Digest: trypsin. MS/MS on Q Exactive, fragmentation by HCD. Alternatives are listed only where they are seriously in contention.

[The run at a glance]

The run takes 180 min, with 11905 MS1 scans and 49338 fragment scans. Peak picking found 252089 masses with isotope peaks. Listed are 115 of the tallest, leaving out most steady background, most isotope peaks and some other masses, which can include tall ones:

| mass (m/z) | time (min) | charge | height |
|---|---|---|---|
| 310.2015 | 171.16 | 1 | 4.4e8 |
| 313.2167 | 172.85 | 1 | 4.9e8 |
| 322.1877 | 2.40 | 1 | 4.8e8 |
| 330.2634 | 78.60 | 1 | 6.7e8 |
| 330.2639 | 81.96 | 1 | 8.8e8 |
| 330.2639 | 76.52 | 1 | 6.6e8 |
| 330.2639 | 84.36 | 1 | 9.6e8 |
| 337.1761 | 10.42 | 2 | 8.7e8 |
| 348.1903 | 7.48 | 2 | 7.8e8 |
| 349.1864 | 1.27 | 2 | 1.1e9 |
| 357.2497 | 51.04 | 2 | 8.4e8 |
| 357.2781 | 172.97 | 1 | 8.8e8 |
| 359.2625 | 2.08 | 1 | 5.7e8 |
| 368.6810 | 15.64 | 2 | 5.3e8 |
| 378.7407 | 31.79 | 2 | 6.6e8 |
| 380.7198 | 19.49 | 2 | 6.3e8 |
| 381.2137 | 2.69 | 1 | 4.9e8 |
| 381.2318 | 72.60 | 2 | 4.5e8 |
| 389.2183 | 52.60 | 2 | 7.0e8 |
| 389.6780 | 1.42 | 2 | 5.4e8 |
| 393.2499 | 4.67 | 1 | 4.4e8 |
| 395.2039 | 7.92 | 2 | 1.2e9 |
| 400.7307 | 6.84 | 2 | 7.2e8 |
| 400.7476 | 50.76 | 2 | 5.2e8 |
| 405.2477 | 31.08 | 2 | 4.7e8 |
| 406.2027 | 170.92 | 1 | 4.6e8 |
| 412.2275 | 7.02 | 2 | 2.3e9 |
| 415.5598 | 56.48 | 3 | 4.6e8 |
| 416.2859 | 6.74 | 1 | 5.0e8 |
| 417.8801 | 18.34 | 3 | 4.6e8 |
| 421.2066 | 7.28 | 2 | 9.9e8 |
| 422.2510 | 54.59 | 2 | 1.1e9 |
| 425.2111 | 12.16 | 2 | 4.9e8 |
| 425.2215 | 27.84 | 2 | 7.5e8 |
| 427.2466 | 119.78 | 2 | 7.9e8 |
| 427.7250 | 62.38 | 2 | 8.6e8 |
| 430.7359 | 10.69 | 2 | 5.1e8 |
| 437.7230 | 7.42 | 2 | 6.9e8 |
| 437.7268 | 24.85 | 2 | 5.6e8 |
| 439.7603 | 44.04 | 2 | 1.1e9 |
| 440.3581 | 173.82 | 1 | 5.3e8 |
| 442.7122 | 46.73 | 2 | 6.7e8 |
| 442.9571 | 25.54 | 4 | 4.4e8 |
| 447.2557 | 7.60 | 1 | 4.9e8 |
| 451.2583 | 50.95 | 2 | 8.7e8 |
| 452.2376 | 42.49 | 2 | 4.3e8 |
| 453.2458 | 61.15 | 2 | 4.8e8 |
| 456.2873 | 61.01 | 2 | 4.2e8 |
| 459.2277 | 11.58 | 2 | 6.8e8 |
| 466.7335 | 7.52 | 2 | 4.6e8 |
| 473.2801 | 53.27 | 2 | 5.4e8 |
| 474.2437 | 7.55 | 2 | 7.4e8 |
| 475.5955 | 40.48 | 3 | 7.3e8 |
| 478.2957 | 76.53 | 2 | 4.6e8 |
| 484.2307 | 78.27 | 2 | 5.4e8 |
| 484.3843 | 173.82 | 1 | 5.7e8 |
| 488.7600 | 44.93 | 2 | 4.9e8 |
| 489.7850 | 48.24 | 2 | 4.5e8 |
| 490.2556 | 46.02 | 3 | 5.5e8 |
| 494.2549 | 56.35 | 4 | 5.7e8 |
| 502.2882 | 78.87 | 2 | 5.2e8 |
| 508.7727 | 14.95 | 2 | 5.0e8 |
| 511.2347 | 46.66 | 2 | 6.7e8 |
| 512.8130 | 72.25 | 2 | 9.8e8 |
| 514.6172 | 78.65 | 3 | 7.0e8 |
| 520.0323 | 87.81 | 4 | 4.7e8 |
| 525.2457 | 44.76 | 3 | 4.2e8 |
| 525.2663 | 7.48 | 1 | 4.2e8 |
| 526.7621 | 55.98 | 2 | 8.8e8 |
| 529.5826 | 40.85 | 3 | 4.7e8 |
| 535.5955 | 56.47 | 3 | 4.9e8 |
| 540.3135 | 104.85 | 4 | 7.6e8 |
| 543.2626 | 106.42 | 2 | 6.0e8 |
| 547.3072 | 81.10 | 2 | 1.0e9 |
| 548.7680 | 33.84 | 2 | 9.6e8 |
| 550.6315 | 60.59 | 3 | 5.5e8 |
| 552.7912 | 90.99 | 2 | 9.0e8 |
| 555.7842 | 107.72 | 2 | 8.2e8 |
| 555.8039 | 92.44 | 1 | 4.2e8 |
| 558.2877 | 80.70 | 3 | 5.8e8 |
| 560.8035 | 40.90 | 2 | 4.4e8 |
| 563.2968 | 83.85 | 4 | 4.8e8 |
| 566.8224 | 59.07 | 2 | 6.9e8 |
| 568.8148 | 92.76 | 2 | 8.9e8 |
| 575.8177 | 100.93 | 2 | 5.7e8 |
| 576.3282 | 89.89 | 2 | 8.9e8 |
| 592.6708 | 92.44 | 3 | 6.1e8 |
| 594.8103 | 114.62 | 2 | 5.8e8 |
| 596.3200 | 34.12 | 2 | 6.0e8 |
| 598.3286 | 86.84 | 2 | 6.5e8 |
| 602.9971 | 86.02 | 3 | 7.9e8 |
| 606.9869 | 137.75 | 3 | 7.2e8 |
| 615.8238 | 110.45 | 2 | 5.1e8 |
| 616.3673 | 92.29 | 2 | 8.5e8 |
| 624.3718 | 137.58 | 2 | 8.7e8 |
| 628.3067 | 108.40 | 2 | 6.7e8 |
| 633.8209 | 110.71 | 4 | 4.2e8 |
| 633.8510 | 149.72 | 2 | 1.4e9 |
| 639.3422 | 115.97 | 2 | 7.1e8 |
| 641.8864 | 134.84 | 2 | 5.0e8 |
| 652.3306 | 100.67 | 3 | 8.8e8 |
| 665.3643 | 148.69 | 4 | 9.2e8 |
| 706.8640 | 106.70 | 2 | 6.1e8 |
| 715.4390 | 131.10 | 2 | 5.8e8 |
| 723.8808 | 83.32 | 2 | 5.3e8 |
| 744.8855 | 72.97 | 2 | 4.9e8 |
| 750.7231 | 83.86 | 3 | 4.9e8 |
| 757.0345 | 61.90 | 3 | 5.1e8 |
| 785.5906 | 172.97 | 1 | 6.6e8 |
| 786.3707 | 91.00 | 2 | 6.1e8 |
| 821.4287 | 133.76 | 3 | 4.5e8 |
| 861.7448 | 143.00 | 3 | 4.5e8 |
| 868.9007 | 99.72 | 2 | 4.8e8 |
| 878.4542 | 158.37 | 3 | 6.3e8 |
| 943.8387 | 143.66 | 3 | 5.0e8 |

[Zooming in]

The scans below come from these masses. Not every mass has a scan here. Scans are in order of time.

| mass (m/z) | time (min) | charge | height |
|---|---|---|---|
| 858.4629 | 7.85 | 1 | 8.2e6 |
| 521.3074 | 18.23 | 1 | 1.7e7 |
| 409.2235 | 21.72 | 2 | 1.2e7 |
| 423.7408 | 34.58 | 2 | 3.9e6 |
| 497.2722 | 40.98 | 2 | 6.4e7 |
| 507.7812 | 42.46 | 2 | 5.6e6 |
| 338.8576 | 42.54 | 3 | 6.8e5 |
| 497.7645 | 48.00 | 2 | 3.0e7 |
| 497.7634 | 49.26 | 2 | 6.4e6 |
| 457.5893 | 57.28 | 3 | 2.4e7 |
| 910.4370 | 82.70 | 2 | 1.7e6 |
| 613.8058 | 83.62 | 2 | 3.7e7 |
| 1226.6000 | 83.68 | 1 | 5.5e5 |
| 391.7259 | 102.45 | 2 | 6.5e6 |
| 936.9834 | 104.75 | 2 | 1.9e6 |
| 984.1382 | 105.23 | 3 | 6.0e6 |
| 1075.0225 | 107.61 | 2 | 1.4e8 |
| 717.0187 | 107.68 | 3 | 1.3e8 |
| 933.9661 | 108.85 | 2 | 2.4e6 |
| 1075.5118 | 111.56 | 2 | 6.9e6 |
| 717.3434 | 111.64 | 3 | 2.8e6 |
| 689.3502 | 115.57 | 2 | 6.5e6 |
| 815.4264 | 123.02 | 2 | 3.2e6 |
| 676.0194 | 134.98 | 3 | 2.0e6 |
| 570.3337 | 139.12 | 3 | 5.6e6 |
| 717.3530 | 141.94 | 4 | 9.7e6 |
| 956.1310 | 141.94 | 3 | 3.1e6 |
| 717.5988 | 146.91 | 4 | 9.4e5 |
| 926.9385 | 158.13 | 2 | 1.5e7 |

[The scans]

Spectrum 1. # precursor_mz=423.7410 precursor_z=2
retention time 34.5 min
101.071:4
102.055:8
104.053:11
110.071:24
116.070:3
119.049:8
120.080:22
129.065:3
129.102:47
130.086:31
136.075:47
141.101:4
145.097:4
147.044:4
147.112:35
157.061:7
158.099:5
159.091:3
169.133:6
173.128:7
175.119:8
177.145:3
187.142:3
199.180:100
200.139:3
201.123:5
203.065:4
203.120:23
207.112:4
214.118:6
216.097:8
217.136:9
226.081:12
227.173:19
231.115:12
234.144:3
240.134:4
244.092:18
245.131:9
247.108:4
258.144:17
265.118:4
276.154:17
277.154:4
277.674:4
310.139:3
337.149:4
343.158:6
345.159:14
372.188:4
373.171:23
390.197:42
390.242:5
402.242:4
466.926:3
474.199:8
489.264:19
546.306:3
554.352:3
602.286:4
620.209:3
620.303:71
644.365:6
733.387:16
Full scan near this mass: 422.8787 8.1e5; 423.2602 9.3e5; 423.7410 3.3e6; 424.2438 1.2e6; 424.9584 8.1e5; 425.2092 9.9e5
Interpretation: IIMVNEK
Assignment confidence: 99%
Peak assignments: 199.180: a2; 620.303: y5; 129.102: y1-H2O; 390.197: y3; 147.112: y1; 130.086: y1-NH3; 203.120: int. MV-CO; 373.171: y3-NH3; 489.264: y4; 227.173: b2; 244.092: int. NE; 258.144: y2-H2O; 276.154: y2; 733.387: y6; 345.159: int. MVN; 226.081: int. NE-H2O; 231.115: int. MV; 104.053: imm. M; 217.136: int. IM-CO; 245.131: int. IM; 102.055: imm. E; 216.097: int. NE-CO; 474.199: int. MVNE; 214.118: int. VN; 343.158: int. VNE; 372.188: y3-H2O

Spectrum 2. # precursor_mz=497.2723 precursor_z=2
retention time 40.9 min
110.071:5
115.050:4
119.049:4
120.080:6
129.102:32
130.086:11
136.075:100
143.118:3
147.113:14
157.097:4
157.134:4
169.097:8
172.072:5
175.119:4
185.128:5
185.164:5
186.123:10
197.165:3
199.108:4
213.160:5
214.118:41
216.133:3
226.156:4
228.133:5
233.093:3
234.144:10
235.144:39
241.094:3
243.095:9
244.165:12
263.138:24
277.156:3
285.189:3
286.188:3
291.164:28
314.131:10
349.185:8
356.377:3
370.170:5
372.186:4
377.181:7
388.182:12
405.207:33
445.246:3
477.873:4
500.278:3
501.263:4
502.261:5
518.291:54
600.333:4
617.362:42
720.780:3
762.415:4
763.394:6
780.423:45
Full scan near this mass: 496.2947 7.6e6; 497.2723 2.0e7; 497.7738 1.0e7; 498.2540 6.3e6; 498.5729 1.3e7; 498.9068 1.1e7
Interpretation: GGVYVLNGSK
Assignment confidence: 99%
Peak assignments: 136.075: imm. Y; 518.291: y5; 780.423: y7; 617.362: y6; 214.118: b3; 235.144: int. VY-CO; 405.207: y4; 129.102: y1-H2O; 291.164: y3; 263.138: int. VY; 147.113: y1; 388.182: y4-NH3; 130.086: y1-NH3; 234.144: y2; 186.123: a3; 349.185: a4; 377.181: b4; 763.394: y7-NH3; 185.164: int. VL-CO; 213.160: int. VL; 228.133: int. LN; 172.072: int. NG; 157.097: int. GV; 600.333: y6-NH3; 501.263: y5-NH3; 115.050: b2; 762.415: y7-H2O; 372.186: int. LNGS; 500.278: y5-H2O; 216.133: y2-H2O

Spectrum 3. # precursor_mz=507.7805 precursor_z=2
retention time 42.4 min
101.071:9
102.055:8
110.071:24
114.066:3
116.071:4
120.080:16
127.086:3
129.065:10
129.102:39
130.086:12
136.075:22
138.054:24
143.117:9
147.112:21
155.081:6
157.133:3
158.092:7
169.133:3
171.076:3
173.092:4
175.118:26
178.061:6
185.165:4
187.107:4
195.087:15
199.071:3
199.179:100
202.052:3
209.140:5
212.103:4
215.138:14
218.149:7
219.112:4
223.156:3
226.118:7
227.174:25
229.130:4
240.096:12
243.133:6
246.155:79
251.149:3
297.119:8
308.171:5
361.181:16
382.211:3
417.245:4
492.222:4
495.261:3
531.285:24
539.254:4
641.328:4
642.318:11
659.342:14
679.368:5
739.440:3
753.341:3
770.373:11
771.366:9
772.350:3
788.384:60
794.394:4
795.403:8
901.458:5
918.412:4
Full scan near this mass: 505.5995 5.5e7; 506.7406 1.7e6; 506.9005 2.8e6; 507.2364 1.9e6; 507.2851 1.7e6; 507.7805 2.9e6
Interpretation: LIEQGLDAR
Assignment confidence: 99%
Peak assignments: 199.179: a2; 246.155: y2; 788.384: y7; 175.118: y1; 227.174: b2; 531.285: y5; 361.181: y3; 659.342: y6; 215.138: int. IE-CO; 770.373: y7-H2O; 642.318: y6-NH3; 101.071: imm. Q; 102.055: imm. E; 158.092: y1-NH3; 243.133: int. IE; 641.328: y6-H2O; 229.130: y2-NH3

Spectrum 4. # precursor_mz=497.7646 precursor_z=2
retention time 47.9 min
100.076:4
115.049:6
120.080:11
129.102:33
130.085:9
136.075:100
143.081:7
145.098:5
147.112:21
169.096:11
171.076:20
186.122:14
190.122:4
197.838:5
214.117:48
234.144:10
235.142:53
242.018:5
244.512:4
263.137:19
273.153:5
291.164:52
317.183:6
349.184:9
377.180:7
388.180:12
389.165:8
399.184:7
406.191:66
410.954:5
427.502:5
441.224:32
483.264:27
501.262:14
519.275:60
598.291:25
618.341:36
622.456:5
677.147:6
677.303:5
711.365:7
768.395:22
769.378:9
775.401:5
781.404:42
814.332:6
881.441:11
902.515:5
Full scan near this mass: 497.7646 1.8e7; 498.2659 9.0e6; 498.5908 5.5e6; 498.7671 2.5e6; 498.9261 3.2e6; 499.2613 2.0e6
Compared with scan 2, the neutral mass is about 0.98 Da heavier. Shared peaks include that scan's b2, b3, b4, y1, y2 and y3. Moved by the same mass: that scan's y4 to 406.191, y5 to 519.275, y6 to 618.341, y7 to 781.404.
Interpretation: GGVYVLN(deam)GSK
Assignment confidence: 99%
Peak assignments: 136.075: imm. Y; 406.191: y4; 519.275: y5; 235.142: int. VY-CO; 291.164: y3; 214.117: b3; 781.404: y7; 618.341: y6; 129.102: y1-H2O; 147.112: y1; 263.137: int. VY; 186.122: a3; 501.262: y5-H2O; 388.180: y4-H2O; 234.144: y2; 130.085: y1-NH3; 349.184: a4; 389.165: y4-NH3; 377.180: b4; 115.049: b2; 273.153: y3-H2O

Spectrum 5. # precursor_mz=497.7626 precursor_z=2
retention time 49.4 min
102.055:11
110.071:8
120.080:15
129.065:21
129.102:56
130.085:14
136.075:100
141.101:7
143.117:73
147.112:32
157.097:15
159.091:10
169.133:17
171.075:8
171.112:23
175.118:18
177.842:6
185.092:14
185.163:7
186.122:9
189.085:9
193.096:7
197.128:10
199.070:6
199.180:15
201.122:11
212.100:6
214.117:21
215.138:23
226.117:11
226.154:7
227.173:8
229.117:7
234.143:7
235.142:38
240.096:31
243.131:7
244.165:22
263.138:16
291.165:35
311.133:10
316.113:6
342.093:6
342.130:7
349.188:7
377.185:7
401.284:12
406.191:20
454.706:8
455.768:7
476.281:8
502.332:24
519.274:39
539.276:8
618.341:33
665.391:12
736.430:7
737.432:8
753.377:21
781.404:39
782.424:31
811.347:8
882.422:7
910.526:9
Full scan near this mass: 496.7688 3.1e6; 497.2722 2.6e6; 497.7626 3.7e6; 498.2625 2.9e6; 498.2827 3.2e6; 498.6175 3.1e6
The same precursor as scan 4. The peaks in common include scan 4's b3, y1, y2, y3, y4, y5, y6 and y7.
Interpretation: GGVYVLN(deam)GSK
Assignment confidence: 99%
Peak assignments: 136.075: imm. Y; 129.102: y1-H2O; 519.274: y5; 781.404: y7; 291.165: y3; 618.341: y6; 147.112: y1; 214.117: b3; 406.191: y4; 130.085: y1-NH3; 186.122: a3; 234.143: y2

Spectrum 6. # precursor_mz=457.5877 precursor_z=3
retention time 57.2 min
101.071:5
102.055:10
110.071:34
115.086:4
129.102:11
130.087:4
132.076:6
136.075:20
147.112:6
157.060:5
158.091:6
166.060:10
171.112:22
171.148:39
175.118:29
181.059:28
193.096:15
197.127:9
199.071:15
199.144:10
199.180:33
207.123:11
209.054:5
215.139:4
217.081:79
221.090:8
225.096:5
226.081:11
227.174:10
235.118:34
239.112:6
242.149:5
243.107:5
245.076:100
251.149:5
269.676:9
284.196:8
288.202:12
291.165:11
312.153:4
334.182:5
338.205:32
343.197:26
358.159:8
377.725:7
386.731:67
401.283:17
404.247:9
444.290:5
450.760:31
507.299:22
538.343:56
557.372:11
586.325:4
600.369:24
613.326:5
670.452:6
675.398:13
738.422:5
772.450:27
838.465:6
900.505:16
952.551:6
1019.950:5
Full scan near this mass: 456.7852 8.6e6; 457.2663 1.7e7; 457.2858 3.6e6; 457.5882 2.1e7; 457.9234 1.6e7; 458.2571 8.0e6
Interpretation: DELIGAPHHILR
Assignment confidence: 99%
Peak assignments: 245.076: b2; 217.081: a2; 386.731: y6^2; 538.343: y4; 235.118: int. PH; 110.071: imm. H; 199.180: int. LI-CO; 338.205: y5^2; 450.760: y8^2; 175.118: y1; 772.450: y6; 171.112: int. IG; 507.299: y9^2; 401.283: y3; 900.505: y8; 675.398: y5; 288.202: y2; 207.123: int. PH-CO; 227.174: int. LI; 102.055: imm. E; 269.676: y4^2; 358.159: b3; 284.196: int. LIG; 158.091: y1-NH3; 251.149: int. HI; 242.149: int. IGA

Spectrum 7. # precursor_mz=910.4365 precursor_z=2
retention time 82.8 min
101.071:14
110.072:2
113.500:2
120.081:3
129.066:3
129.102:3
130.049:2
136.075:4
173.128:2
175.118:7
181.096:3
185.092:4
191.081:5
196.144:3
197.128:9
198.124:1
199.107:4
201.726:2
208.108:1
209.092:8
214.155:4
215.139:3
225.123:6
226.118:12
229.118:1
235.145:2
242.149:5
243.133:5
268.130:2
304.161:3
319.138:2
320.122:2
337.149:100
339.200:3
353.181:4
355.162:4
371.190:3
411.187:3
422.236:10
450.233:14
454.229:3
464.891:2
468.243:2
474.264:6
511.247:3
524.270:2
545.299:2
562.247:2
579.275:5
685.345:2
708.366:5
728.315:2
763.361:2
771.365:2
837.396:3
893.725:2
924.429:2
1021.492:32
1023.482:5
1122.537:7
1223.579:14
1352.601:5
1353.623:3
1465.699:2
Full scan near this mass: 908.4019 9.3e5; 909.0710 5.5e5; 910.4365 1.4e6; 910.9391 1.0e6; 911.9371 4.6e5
Interpretation: EPQLETTPSEYAGLER
Assignment confidence: 99%
Peak assignments: 337.149: b3-H2O; 1021.492: y9; 1223.579: y11; 450.233: b4-H2O; 101.071: imm. Q; 226.118: int. PQ; 209.092: b2-H2O; 175.118: y1; 1122.537: y10; 225.123: int. LE-H2O; 474.264: y4; 1352.601: y12; 579.275: b5-H2O; 243.133: int. LE; 242.149: int. QL; 708.366: y6; 136.075: imm. Y; 214.155: int. QL-CO; 185.092: int. PS; 353.181: int. QLE-H2O; 199.107: a2; 355.162: b3; 511.247: y9^2; 304.161: y2; 371.190: int. QLE; 129.066: int. AG; 837.396: y7; 339.200: int. PQL; 215.139: int. LE-CO; 468.243: b4; 545.299: y5; 924.429: y8; 1465.699: y13; 198.124: int. PQ-CO

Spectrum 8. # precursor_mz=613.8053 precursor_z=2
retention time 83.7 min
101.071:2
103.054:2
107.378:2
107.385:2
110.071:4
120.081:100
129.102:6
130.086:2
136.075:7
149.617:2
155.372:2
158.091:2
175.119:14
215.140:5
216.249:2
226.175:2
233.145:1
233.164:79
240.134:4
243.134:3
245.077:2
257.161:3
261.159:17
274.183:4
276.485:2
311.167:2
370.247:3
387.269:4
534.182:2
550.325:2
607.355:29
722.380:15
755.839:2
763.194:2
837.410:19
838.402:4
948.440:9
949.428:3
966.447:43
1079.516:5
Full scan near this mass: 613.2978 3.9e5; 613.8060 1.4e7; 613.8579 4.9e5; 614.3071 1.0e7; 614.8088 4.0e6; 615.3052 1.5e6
Interpretation: FLEDDGYIVR
Assignment confidence: 99%
Peak assignments: 120.081: imm. F; 233.164: a2; 966.447: y8; 607.355: y5; 837.410: y7; 261.159: b2; 722.380: y6; 175.119: y1; 948.440: y8-H2O; 136.075: imm. Y; 1079.516: y9; 215.140: int. LE-CO; 387.269: y3; 274.183: y2; 949.428: y8-NH3; 243.134: int. LE; 257.161: y2-NH3; 370.247: y3-NH3; 158.091: y1-NH3; 550.325: y4; 245.077: int. ED

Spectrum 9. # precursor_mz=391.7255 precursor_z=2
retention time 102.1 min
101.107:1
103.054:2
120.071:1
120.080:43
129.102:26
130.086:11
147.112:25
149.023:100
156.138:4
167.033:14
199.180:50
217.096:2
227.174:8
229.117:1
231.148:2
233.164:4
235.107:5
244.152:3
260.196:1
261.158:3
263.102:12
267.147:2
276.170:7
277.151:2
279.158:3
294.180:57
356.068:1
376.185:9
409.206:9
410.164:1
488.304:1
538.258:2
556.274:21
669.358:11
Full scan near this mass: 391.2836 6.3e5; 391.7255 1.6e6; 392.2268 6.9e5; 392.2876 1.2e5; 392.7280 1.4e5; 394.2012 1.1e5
Interpretation: no peptide assigned

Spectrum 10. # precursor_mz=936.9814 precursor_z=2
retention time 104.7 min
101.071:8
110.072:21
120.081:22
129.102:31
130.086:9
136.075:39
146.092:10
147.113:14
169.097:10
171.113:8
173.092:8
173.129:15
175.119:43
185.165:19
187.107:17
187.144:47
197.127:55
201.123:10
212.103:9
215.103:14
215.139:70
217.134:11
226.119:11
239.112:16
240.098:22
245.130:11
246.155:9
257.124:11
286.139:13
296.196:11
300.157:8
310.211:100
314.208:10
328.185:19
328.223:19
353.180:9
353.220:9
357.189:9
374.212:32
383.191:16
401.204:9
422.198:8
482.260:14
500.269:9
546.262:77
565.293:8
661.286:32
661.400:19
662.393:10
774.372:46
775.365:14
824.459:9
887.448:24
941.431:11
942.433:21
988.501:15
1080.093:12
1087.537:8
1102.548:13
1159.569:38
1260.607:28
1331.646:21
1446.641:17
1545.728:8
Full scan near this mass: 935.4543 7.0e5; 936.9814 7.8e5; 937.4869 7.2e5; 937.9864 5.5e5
Interpretation: ITIVDATGNTILDGDQAR
Assignment confidence: 99%
Peak assignments: 310.211: b3-H2O; 546.262: y5; 215.139: b2; 197.127: b2-H2O; 187.144: a2; 774.372: y7; 175.119: y1; 1159.569: y11; 374.212: y3; 661.286: y6; 1260.607: y12; 887.448: y8; 1331.646: y13; 328.223: b3; 328.185: int. IVD; 187.107: int. VD-CO; 988.501: y9; 215.103: int. VD; 1102.548: y10; 286.139: int. VDA; 296.196: int. TIV-H2O; 314.208: int. TIV; 246.155: y2; 357.189: y3-NH3; 101.071: imm. Q; 1545.728: y15; 173.092: int. AT

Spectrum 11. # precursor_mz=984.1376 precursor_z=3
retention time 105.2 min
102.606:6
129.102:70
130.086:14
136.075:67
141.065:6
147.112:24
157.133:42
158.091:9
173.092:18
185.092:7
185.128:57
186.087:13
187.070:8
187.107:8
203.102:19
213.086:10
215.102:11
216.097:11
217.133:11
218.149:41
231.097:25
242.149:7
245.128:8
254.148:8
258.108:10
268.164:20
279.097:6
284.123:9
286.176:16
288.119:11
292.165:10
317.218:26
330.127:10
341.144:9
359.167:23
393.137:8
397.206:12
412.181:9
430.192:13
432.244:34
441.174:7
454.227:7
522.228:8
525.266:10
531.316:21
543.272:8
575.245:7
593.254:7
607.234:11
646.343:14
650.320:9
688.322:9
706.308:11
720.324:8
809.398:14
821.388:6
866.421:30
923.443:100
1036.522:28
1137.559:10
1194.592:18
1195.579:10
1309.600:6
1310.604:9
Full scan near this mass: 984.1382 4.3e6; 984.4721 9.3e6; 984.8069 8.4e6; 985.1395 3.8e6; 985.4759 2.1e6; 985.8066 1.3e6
Interpretation: IATEGAYKPFNYTNADGTLGGYDVDVAK
Assignment confidence: 99%
Peak assignments: 923.443: y9; 129.102: y1-H2O; 136.075: imm. Y; 185.128: b2; 157.133: a2; 218.149: y2; 432.244: y4; 866.421: y8; 1036.522: y10; 317.218: y3; 231.097: int. TE; 147.112: y1; 359.167: int. PFN; 531.316: y5; 268.164: b3-H2O; 203.102: int. TE-CO; 173.092: int. AT; 1194.592: y12; 286.176: b3; 809.398: y7; 130.086: y1-NH3; 646.343: y6; 186.087: int. NA; 397.206: b4-H2O; 215.102: int. DV; 288.119: int. TEG; 217.133: int. PF-CO; 216.097: int. TN; 292.165: int. YK; 213.086: int. TE-H2O; 258.108: int. EGA; 1137.559: y11; 330.127: int. DVD; 525.266: b6-H2O; 1195.579: y22-H2O^2; 158.091: int. NA-CO; 688.322: b7-H2O; 187.107: int. DV-CO; 245.128: int. PF; 393.137: int. GGYD; 187.070: int. EG; 543.272: b6; 454.227: b5-H2O; 279.097: int. YD; 821.388: b15^2

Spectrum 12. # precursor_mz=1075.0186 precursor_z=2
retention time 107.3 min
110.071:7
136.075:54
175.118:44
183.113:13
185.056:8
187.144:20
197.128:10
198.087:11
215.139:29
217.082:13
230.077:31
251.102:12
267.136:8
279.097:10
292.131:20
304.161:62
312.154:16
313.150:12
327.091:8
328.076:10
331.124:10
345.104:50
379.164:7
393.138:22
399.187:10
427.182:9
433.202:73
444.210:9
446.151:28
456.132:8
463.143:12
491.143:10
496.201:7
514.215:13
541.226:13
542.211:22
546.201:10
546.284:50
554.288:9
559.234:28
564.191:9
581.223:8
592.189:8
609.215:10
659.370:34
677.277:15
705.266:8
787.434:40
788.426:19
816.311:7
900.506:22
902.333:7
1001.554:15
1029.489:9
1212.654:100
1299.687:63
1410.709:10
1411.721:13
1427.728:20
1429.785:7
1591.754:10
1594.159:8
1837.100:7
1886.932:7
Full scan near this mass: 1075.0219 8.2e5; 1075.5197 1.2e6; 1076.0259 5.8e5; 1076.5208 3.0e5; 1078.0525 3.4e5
Interpretation: LTDNDYQSPNTLQLLEER
Assignment confidence: 99%
Peak assignments: 1212.654: y10; 433.202: y3; 1299.687: y11; 304.161: y2; 136.075: imm. Y; 546.284: y4; 345.104: int. DND; 175.118: y1; 787.434: y6; 659.370: y5; 230.077: int. DN; 215.139: b2; 446.151: int. TDND; 559.234: b5; 900.506: y7; 542.211: b5-NH3; 393.138: int. NDY; 1427.728: y12; 187.144: a2; 292.131: int. YQ; 312.154: b3-H2O; 1001.554: y8; 217.082: int. TD; 541.226: b5-H2O; 1411.721: y12-NH3 M+1; 313.150: int. QSP; 251.102: int. DY-CO; 1410.709: y12-NH3; 279.097: int. DY; 331.124: int. TDN; 197.128: b2-H2O; 427.182: b4-NH3; 554.288: int. PNTLQ; 444.210: b4; 705.266: b6-NH3

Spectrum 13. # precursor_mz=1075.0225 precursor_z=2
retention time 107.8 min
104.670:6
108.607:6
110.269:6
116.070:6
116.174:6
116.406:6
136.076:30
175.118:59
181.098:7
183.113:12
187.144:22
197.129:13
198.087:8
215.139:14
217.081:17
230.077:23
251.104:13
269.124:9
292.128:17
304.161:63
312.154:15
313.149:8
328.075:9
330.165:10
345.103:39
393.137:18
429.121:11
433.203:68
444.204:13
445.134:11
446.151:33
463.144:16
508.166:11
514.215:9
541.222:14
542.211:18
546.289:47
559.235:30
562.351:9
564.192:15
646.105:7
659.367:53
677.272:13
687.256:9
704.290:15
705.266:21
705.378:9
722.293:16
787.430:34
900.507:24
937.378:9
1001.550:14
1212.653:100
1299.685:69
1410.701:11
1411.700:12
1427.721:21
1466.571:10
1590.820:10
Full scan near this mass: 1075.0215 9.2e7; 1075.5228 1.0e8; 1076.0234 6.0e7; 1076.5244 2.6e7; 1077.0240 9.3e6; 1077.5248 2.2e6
Same precursor as scan 12. Recurring here: that scan's y4, y5, y6, y7, y8, y10, y11 and y12.
Interpretation: LTDNDYQSPNTLQLLEER
Assignment confidence: 99%
Peak assignments: 1212.653: y10; 1299.685: y11; 433.203: y3; 304.161: y2; 175.118: y1; 659.367: y5; 546.289: y4; 345.103: int. DND; 787.430: y6; 446.151: int. TDND; 559.235: b5; 136.076: imm. Y; 900.507: y7; 230.077: int. DN; 187.144: a2; 705.266: b6-NH3; 1427.721: y12; 542.211: b5-NH3; 393.137: int. NDY; 217.081: int. TD; 292.128: int. YQ; 722.293: b6; 312.154: b3-H2O; 704.290: b6-H2O; 215.139: b2; 1001.550: y8; 541.222: b5-H2O; 444.204: b4; 197.129: b2-H2O; 1411.700: y12-NH3 M+1; 1410.701: y12-NH3; 508.166: int. DNDY; 1590.820: y13; 330.165: b3; 937.378: b8; 705.378: y12-H2O^2; 313.149: int. QSP

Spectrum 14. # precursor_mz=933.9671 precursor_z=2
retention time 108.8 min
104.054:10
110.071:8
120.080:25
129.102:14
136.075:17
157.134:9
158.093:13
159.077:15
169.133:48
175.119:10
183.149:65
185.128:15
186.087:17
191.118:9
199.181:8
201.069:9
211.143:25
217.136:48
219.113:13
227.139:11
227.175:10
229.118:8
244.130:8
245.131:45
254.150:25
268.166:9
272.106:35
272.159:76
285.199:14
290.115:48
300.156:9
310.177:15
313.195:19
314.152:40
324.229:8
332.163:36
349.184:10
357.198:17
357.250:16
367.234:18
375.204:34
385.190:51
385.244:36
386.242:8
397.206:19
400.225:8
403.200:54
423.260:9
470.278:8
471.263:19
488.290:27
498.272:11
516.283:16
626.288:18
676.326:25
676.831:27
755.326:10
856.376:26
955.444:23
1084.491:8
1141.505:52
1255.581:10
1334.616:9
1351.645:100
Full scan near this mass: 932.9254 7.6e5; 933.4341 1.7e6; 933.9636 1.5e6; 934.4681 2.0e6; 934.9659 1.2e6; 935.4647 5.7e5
Interpretation: LMSALPIGEVTENYSSR
Assignment confidence: 99%
Peak assignments: 1351.645: y12; 272.159: int. SAL; 183.149: int. LP-CO; 403.200: b4; 1141.505: y10; 385.190: b4-H2O; 217.136: a2; 290.115: int. MSA; 245.131: b2; 314.152: b3-H2O; 332.163: b3; 272.106: int. MSA-H2O; 375.204: a4; 676.831: y12^2 M+1; 488.290: a5; 856.376: y7; 676.326: y12^2; 211.143: int. LP; 254.150: int. SAL-H2O; 955.444: y8; 397.206: int. PIGE; 626.288: y5; 136.075: imm. Y; 516.283: b5; 159.077: int. SA; 185.128: int. AL; 158.093: y1-NH3; 498.272: b5-H2O; 349.184: y3; 104.054: imm. M; 175.119: y1; 755.326: y6; 1334.616: y12-NH3; 157.134: int. AL-CO; 300.156: int. IGE; 268.166: int. PIG; 229.118: int. EV; 1084.491: y9; 324.229: int. LPI

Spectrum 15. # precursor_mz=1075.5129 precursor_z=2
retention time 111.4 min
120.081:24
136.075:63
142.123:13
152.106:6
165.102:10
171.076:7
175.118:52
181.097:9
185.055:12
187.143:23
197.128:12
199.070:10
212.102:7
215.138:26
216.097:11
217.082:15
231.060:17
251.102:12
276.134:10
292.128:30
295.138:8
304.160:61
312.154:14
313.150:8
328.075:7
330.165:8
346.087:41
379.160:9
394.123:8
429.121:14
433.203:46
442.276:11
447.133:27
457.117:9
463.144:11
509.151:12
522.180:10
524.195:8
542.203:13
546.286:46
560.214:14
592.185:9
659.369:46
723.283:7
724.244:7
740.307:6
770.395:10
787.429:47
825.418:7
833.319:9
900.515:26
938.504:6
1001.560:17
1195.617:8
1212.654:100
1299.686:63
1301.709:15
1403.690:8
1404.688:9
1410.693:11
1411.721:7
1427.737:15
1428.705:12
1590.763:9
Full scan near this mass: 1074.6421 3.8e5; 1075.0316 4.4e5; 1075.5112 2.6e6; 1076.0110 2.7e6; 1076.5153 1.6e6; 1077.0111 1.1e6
Relative to scan 13, the neutral mass is about 0.98 Da heavier. Shared peaks include scan 13's y4, y5, y6, y7, y8, y10, y11 and y12. Shifted by that mass: that scan's b5 to 560.214, b6 to 723.283.
Interpretation: LTDN(deam)DYQSPNTLQLLEER
Assignment confidence: 98%
Peak assignments: 1212.654: y10; 136.075: imm. Y; 1299.686: y11; 304.160: y2; 175.118: y1; 787.429: y6; 659.369: y5; 433.203: y3; 546.286: y4; 346.087: int. DN(deam)D; 292.128: int. YQ; 447.133: int. TDN(deam)D; 900.515: y7; 215.138: b2; 187.143: a2; 231.060: int. DN(deam); 1001.560: y8; 1427.737: y12; 217.082: int. TD; 560.214: b5; 312.154: b3-H2O; 542.203: b5-H2O; 197.128: b2-H2O; 509.151: int. DN(deam)DY; 216.097: int. QS; 522.180: int. N(deam)DYQ; 770.395: y6-NH3; 199.070: int. TD-H2O; 379.160: int. YQS; 313.150: int. QSP; 1195.617: y10-NH3; 330.165: b3; 394.123: int. N(deam)DY; 295.138: int. QSP-H2O; 723.283: b6; 212.102: int. PN

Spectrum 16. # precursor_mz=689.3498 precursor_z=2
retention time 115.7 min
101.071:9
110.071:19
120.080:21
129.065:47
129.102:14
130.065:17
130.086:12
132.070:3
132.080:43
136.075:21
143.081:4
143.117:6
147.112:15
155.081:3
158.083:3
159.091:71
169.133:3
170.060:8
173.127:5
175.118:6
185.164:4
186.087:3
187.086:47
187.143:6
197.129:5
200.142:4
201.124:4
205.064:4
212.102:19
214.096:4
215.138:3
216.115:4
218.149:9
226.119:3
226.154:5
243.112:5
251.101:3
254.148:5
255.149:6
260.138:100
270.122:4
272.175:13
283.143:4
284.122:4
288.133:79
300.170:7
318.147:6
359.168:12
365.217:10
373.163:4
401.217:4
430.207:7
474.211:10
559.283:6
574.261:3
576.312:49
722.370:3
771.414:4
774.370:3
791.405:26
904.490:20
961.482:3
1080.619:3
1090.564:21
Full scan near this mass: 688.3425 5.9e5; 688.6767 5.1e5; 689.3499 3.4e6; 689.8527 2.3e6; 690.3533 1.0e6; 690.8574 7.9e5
Interpretation: TWWLTNPNFAK
Assignment confidence: 99%
Peak assignments: 260.138: a2; 288.133: b2; 159.091: imm. W; 576.312: y5; 791.405: y7; 1090.564: y9; 120.080: imm. F; 904.490: y8; 212.102: int. NP; 147.112: y1; 129.102: y1-H2O; 272.175: int. WL-CO; 130.086: y1-NH3; 359.168: int. PNF; 474.211: b3; 365.217: y3; 218.149: y2; 300.170: int. WL; 430.207: int. PNFA; 559.283: y5-NH3; 187.143: int. LT-CO; 197.129: int. LT-H2O; 201.124: y2-NH3; 270.122: b2-H2O; 401.217: int. WLT; 373.163: int. WW; 215.138: int. LT; 774.370: y7-NH3

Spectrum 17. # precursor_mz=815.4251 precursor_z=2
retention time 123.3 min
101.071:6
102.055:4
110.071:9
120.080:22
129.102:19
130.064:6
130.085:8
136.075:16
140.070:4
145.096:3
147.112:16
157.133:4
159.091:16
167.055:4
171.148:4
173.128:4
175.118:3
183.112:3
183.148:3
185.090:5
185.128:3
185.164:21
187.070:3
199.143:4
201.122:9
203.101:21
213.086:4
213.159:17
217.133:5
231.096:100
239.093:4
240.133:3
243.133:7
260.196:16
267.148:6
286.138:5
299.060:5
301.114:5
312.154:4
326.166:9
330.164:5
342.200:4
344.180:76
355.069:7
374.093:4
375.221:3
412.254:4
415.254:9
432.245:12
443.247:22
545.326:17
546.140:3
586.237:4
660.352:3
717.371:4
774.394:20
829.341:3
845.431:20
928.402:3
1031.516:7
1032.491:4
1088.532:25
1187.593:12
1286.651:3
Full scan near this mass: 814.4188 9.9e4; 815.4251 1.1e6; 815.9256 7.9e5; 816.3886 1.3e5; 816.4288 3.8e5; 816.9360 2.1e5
Interpretation: TELVVGWAGGDIGDLK
Assignment confidence: 99%
Peak assignments: 231.096: b2; 344.180: b3; 1088.532: y11; 443.247: b4; 185.164: int. LV-CO; 203.101: a2; 845.431: y9; 774.394: y8; 129.102: y1-H2O; 545.326: y5; 213.159: int. LV; 260.196: y2; 147.112: y1; 159.091: imm. W; 432.245: y4; 1187.593: y12; 415.254: a4; 326.166: b3-H2O; 130.085: y1-NH3; 243.133: int. EL; 1031.516: y10; 286.138: int. GDI; 301.114: int. AGGD; 342.200: int. ELV; 717.371: y7; 213.086: b2-H2O; 171.148: int. VV-CO; 102.055: imm. E; 199.143: int. VV; 660.352: y6; 375.221: y3

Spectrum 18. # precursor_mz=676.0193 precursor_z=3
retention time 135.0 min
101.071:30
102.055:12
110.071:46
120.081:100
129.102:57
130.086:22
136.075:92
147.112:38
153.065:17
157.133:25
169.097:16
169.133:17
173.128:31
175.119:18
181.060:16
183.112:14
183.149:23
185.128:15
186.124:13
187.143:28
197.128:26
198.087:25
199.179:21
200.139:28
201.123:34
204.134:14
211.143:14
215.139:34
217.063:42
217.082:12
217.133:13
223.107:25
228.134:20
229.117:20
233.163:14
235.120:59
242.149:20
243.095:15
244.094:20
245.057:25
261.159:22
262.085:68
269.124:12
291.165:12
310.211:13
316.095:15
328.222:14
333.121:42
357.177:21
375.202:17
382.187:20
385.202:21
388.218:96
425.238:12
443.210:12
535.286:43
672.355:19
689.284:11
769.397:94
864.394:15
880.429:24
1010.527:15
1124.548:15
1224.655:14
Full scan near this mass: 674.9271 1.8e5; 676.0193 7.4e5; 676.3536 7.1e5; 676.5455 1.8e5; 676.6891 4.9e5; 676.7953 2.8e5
Interpretation: M(ox)NAQDLITLLQPHFPSGK
Assignment confidence: 99%
Peak assignments: 120.081: imm. F; 388.218: y4; 769.397: y7; 262.085: b2; 235.120: int. PH; 129.102: y1-H2O; 110.071: imm. H; 535.286: y5; 333.121: b3; 147.112: y1; 215.139: int. IT; 201.123: int. DL-CO; 101.071: imm. Q; 187.143: int. IT-CO; 197.128: int. IT-H2O; 198.087: b2-CH4SO; 245.057: b2-NH3; 880.429: y8-NH3; 130.086: y1-NH3; 385.202: y7^2; 357.177: int. QDL; 244.094: int. QD; 229.117: int. DL; 382.187: int. PHF; 242.149: int. LQ; 316.095: b3-NH3; 328.222: int. LIT; 204.134: y2; 186.124: y2-H2O; 310.211: int. LIT-H2O; 291.165: y3; 269.124: b3-CH4SO; 689.284: b6

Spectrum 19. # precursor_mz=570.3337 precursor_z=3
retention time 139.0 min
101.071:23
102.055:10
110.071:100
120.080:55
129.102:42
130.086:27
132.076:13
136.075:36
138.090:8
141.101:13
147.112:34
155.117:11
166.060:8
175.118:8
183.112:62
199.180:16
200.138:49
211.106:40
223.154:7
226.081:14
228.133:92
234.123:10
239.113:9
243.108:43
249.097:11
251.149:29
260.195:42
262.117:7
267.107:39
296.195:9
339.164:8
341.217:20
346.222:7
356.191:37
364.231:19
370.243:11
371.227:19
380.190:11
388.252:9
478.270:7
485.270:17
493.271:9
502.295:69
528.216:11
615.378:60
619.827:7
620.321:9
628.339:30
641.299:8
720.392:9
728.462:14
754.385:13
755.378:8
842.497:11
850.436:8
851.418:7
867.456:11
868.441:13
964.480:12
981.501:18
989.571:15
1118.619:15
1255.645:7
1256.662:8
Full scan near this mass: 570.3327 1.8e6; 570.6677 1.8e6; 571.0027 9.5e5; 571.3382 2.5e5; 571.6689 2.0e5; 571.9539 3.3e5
Interpretation: LNLLHEFNLLNQLK
Assignment confidence: 90%
Peak assignments: 110.071: imm. H; 228.133: b2; 502.295: y4; 615.378: y5; 120.080: imm. F; 200.138: a2; 243.108: int. NQ; 260.195: y2; 129.102: y1-H2O; 211.106: b2-NH3; 267.107: int. HE; 356.191: int. LNQ; 147.112: y1; 628.339: y10^2; 251.149: int. LH; 130.086: y1-NH3; 101.071: imm. Q; 341.217: b3; 364.231: int. LLH; 371.227: y3-NH3; 981.501: b8; 485.270: y4-NH3; 989.571: y8; 1118.619: y9; 728.462: y6; 964.480: b8-NH3; 370.243: y3-H2O; 380.190: int. LHE; 528.216: int. HEFN; 249.097: int. HE-H2O; 842.497: y7; 102.055: imm. E; 234.123: int. FN-CO; 239.113: int. HE-CO; 493.271: int. LLHE; 720.392: b6; 388.252: y3; 850.436: b7-NH3; 223.154: int. LH-CO; 262.117: int. FN; 619.827: y10-NH3^2

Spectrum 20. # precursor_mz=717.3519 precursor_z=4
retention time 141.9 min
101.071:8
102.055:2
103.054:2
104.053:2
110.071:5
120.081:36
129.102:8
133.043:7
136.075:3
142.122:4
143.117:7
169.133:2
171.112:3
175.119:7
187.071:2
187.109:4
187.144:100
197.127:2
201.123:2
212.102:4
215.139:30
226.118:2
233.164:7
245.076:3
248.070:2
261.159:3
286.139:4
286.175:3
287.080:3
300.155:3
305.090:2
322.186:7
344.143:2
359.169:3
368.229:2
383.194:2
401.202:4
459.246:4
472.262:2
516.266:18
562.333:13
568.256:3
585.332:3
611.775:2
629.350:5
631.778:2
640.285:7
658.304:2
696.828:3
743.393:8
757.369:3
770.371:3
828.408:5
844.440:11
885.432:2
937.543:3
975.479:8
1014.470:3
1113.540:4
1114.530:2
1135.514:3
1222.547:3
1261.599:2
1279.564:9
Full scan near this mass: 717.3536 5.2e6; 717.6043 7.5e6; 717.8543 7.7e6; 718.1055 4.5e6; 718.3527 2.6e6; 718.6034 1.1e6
Interpretation: TLADVAGDKIDEVFIGSC(cam)MTNIGHFR
Assignment confidence: 99%
Peak assignments: 187.144: a2; 120.081: imm. F; 215.139: b2; 516.266: y4; 844.440: y7; 1279.564: y11; 743.393: y6; 975.479: y8; 640.285: y11^2; 175.119: y1; 322.186: y2; 233.164: int. FI-CO; 143.117: int. VA-CO; 133.043: imm. C(cam); 629.350: y5; 110.071: imm. H; 459.246: y3; 286.139: int. ADV; 401.202: b4; 286.175: b3; 568.256: y9^2; 696.828: y12^2; 287.080: int. GSC(cam)-H2O; 171.112: int. VA; 1135.514: y9; 261.159: int. FI; 245.076: int. DE; 300.155: int. LAD; 1222.547: y10; 305.090: int. GSC(cam); 248.070: int. SC(cam); 611.775: y10^2; 104.053: imm. M; 344.143: int. DEV; 187.071: int. AD; 383.194: b4-H2O; 197.127: b2-H2O; 102.055: imm. E; 631.778: y11-NH3^2

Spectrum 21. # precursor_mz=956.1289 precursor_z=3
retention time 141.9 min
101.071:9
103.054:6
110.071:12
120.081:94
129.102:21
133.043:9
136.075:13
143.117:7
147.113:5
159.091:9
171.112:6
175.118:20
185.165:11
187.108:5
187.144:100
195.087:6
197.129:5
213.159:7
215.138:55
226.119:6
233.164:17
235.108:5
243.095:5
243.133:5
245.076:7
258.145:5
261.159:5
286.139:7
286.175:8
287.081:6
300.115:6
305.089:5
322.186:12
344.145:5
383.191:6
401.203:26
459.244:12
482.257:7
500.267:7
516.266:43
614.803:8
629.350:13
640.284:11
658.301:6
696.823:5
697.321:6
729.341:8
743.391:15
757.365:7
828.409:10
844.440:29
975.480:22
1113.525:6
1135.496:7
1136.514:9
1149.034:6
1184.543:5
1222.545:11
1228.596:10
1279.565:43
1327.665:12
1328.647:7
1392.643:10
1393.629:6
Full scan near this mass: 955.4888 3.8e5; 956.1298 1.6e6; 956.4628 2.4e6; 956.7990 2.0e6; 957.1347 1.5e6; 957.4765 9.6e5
Same neutral mass as scan 20, in a different charge state and at about the same time. The peaks in common include that scan's y5, y6, y7, y8, y10, y11, y11^2 and y12^2.
Interpretation: TLADVAGDKIDEVFIGSC(cam)MTNIGHFR
Assignment confidence: 99%
Peak assignments: 187.144: a2; 120.081: imm. F; 215.138: b2; 516.266: y4; 1279.565: y11; 844.440: y7; 401.203: b4; 975.480: y8; 175.118: y1; 233.164: int. FI-CO; 743.391: y6; 629.350: y5; 1327.665: b13; 322.186: y2; 110.071: imm. H; 459.244: y3; 1222.545: y10; 640.284: y11^2; 1228.596: b12; 1392.643: y12; 133.043: imm. C(cam); 286.175: b3; 614.803: b12^2; 286.139: int. ADV; 500.267: b5; 245.076: int. DE; 143.117: int. VA-CO; 482.257: b5-H2O; 383.191: b4-H2O; 195.087: int. GH; 697.321: y12^2 M+1; 287.081: int. GSC(cam)-H2O; 171.112: int. VA; 197.129: b2-H2O; 344.145: int. DEV; 696.823: y12^2; 261.159: int. FI; 258.145: int. IGS; 305.089: int. GSC(cam)

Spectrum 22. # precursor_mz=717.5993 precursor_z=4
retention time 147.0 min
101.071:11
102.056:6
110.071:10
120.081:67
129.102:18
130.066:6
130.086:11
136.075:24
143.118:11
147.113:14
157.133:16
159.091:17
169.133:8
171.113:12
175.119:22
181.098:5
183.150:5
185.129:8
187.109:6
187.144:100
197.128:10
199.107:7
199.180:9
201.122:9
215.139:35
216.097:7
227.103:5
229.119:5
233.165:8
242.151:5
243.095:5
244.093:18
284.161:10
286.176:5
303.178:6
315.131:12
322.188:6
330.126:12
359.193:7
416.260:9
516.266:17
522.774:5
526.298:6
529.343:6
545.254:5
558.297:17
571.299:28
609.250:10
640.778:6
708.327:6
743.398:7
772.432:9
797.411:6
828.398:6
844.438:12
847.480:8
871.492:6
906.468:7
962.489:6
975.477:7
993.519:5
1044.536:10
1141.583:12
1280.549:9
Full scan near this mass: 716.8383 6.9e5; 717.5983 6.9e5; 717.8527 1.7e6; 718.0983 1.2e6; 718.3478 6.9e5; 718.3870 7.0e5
Interpretation: no reliable match

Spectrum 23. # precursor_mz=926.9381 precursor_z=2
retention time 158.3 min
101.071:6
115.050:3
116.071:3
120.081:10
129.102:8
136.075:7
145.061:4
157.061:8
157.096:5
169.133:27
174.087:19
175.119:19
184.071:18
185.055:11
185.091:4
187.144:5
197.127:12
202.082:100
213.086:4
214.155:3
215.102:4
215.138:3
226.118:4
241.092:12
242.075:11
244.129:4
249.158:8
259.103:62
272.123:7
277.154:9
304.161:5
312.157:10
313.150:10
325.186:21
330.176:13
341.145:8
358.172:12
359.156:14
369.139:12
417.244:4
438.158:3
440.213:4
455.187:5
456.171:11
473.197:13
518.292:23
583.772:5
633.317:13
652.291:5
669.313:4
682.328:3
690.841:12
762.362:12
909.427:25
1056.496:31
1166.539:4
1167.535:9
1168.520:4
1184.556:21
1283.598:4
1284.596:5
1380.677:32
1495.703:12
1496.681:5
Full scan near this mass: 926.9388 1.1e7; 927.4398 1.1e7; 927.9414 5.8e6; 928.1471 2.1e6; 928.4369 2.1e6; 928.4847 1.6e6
Interpretation: NSGVDPVQFFEDTLER
Assignment confidence: 99%
Peak assignments: 202.082: b2; 259.103: b3; 1380.677: y11; 1056.496: y8; 169.133: int. PV-CO; 909.427: y7; 518.292: y4; 325.186: int. PVQ; 1184.556: y9; 175.119: y1; 174.087: a2; 184.071: b2-H2O; 359.156: int. SGVD; 633.317: y5; 330.176: a4; 473.197: b5; 241.092: b3-H2O; 762.362: y6; 1495.703: y12; 690.841: y11^2; 197.127: int. PV; 358.172: b4; 456.171: b5-NH3; 185.055: b2-NH3; 242.075: b3-NH3; 312.157: int. VDP; 120.081: imm. F; 1167.535: y9-NH3; 129.102: int. GV-CO; 341.145: b4-NH3; 272.123: int. GVD; 101.071: imm. Q; 304.161: y2; 583.772: y9-H2O^2; 455.187: b5-H2O; 187.144: int. TL-CO; 652.291: b7-NH3; 157.096: int. GV; 440.213: int. DPVQ; 215.102: int. VD; 213.086: int. DP; 417.244: y3; 226.118: int. SGV-H2O; 145.061: int. SG; 185.091: int. DP-CO; 244.129: int. SGV; 1166.539: y9-H2O; 669.313: b7; 215.138: int. TL; 682.328: y11-NH3^2

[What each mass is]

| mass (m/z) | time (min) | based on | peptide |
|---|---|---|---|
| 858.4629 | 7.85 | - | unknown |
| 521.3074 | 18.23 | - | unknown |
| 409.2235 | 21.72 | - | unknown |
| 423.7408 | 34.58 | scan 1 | IIMVNEK |
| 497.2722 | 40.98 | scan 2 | GGVYVLNGSK |
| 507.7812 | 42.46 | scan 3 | LIEQGLDAR |
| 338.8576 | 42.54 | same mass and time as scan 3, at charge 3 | LIEQGLDAR |
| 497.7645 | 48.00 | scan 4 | GGVYVLN(deam)GSK |
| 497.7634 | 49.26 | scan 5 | GGVYVLN(deam)GSK |
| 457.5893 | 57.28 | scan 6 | DELIGAPHHILR |
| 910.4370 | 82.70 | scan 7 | EPQLETTPSEYAGLER |
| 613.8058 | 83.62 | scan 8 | FLEDDGYIVR |
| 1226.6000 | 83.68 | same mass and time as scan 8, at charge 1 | FLEDDGYIVR |
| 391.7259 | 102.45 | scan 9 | unknown |
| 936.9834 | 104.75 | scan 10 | ITIVDATGNTILDGDQAR |
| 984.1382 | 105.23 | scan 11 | IATEGAYKPFNYTNADGTLGGYDVDVAK |
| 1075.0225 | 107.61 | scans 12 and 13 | LTDNDYQSPNTLQLLEER |
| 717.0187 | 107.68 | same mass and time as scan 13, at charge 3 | LTDNDYQSPNTLQLLEER |
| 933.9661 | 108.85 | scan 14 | LMSALPIGEVTENYSSR |
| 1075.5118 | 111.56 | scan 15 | LTDN(deam)DYQSPNTLQLLEER |
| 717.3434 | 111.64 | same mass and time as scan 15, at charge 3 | LTDN(deam)DYQSPNTLQLLEER |
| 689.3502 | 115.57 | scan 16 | TWWLTNPNFAK |
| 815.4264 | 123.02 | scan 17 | TELVVGWAGGDIGDLK |
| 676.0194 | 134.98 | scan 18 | M(ox)NAQDLITLLQPHFPSGK |
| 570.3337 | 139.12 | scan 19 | LNLLHEFNLLNQLK |
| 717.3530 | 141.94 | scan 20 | TLADVAGDKIDEVFIGSC(cam)MTNIGHFR |
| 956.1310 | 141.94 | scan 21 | TLADVAGDKIDEVFIGSC(cam)MTNIGHFR |
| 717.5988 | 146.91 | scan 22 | unknown |
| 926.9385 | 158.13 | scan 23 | NSGVDPVQFFEDTLER |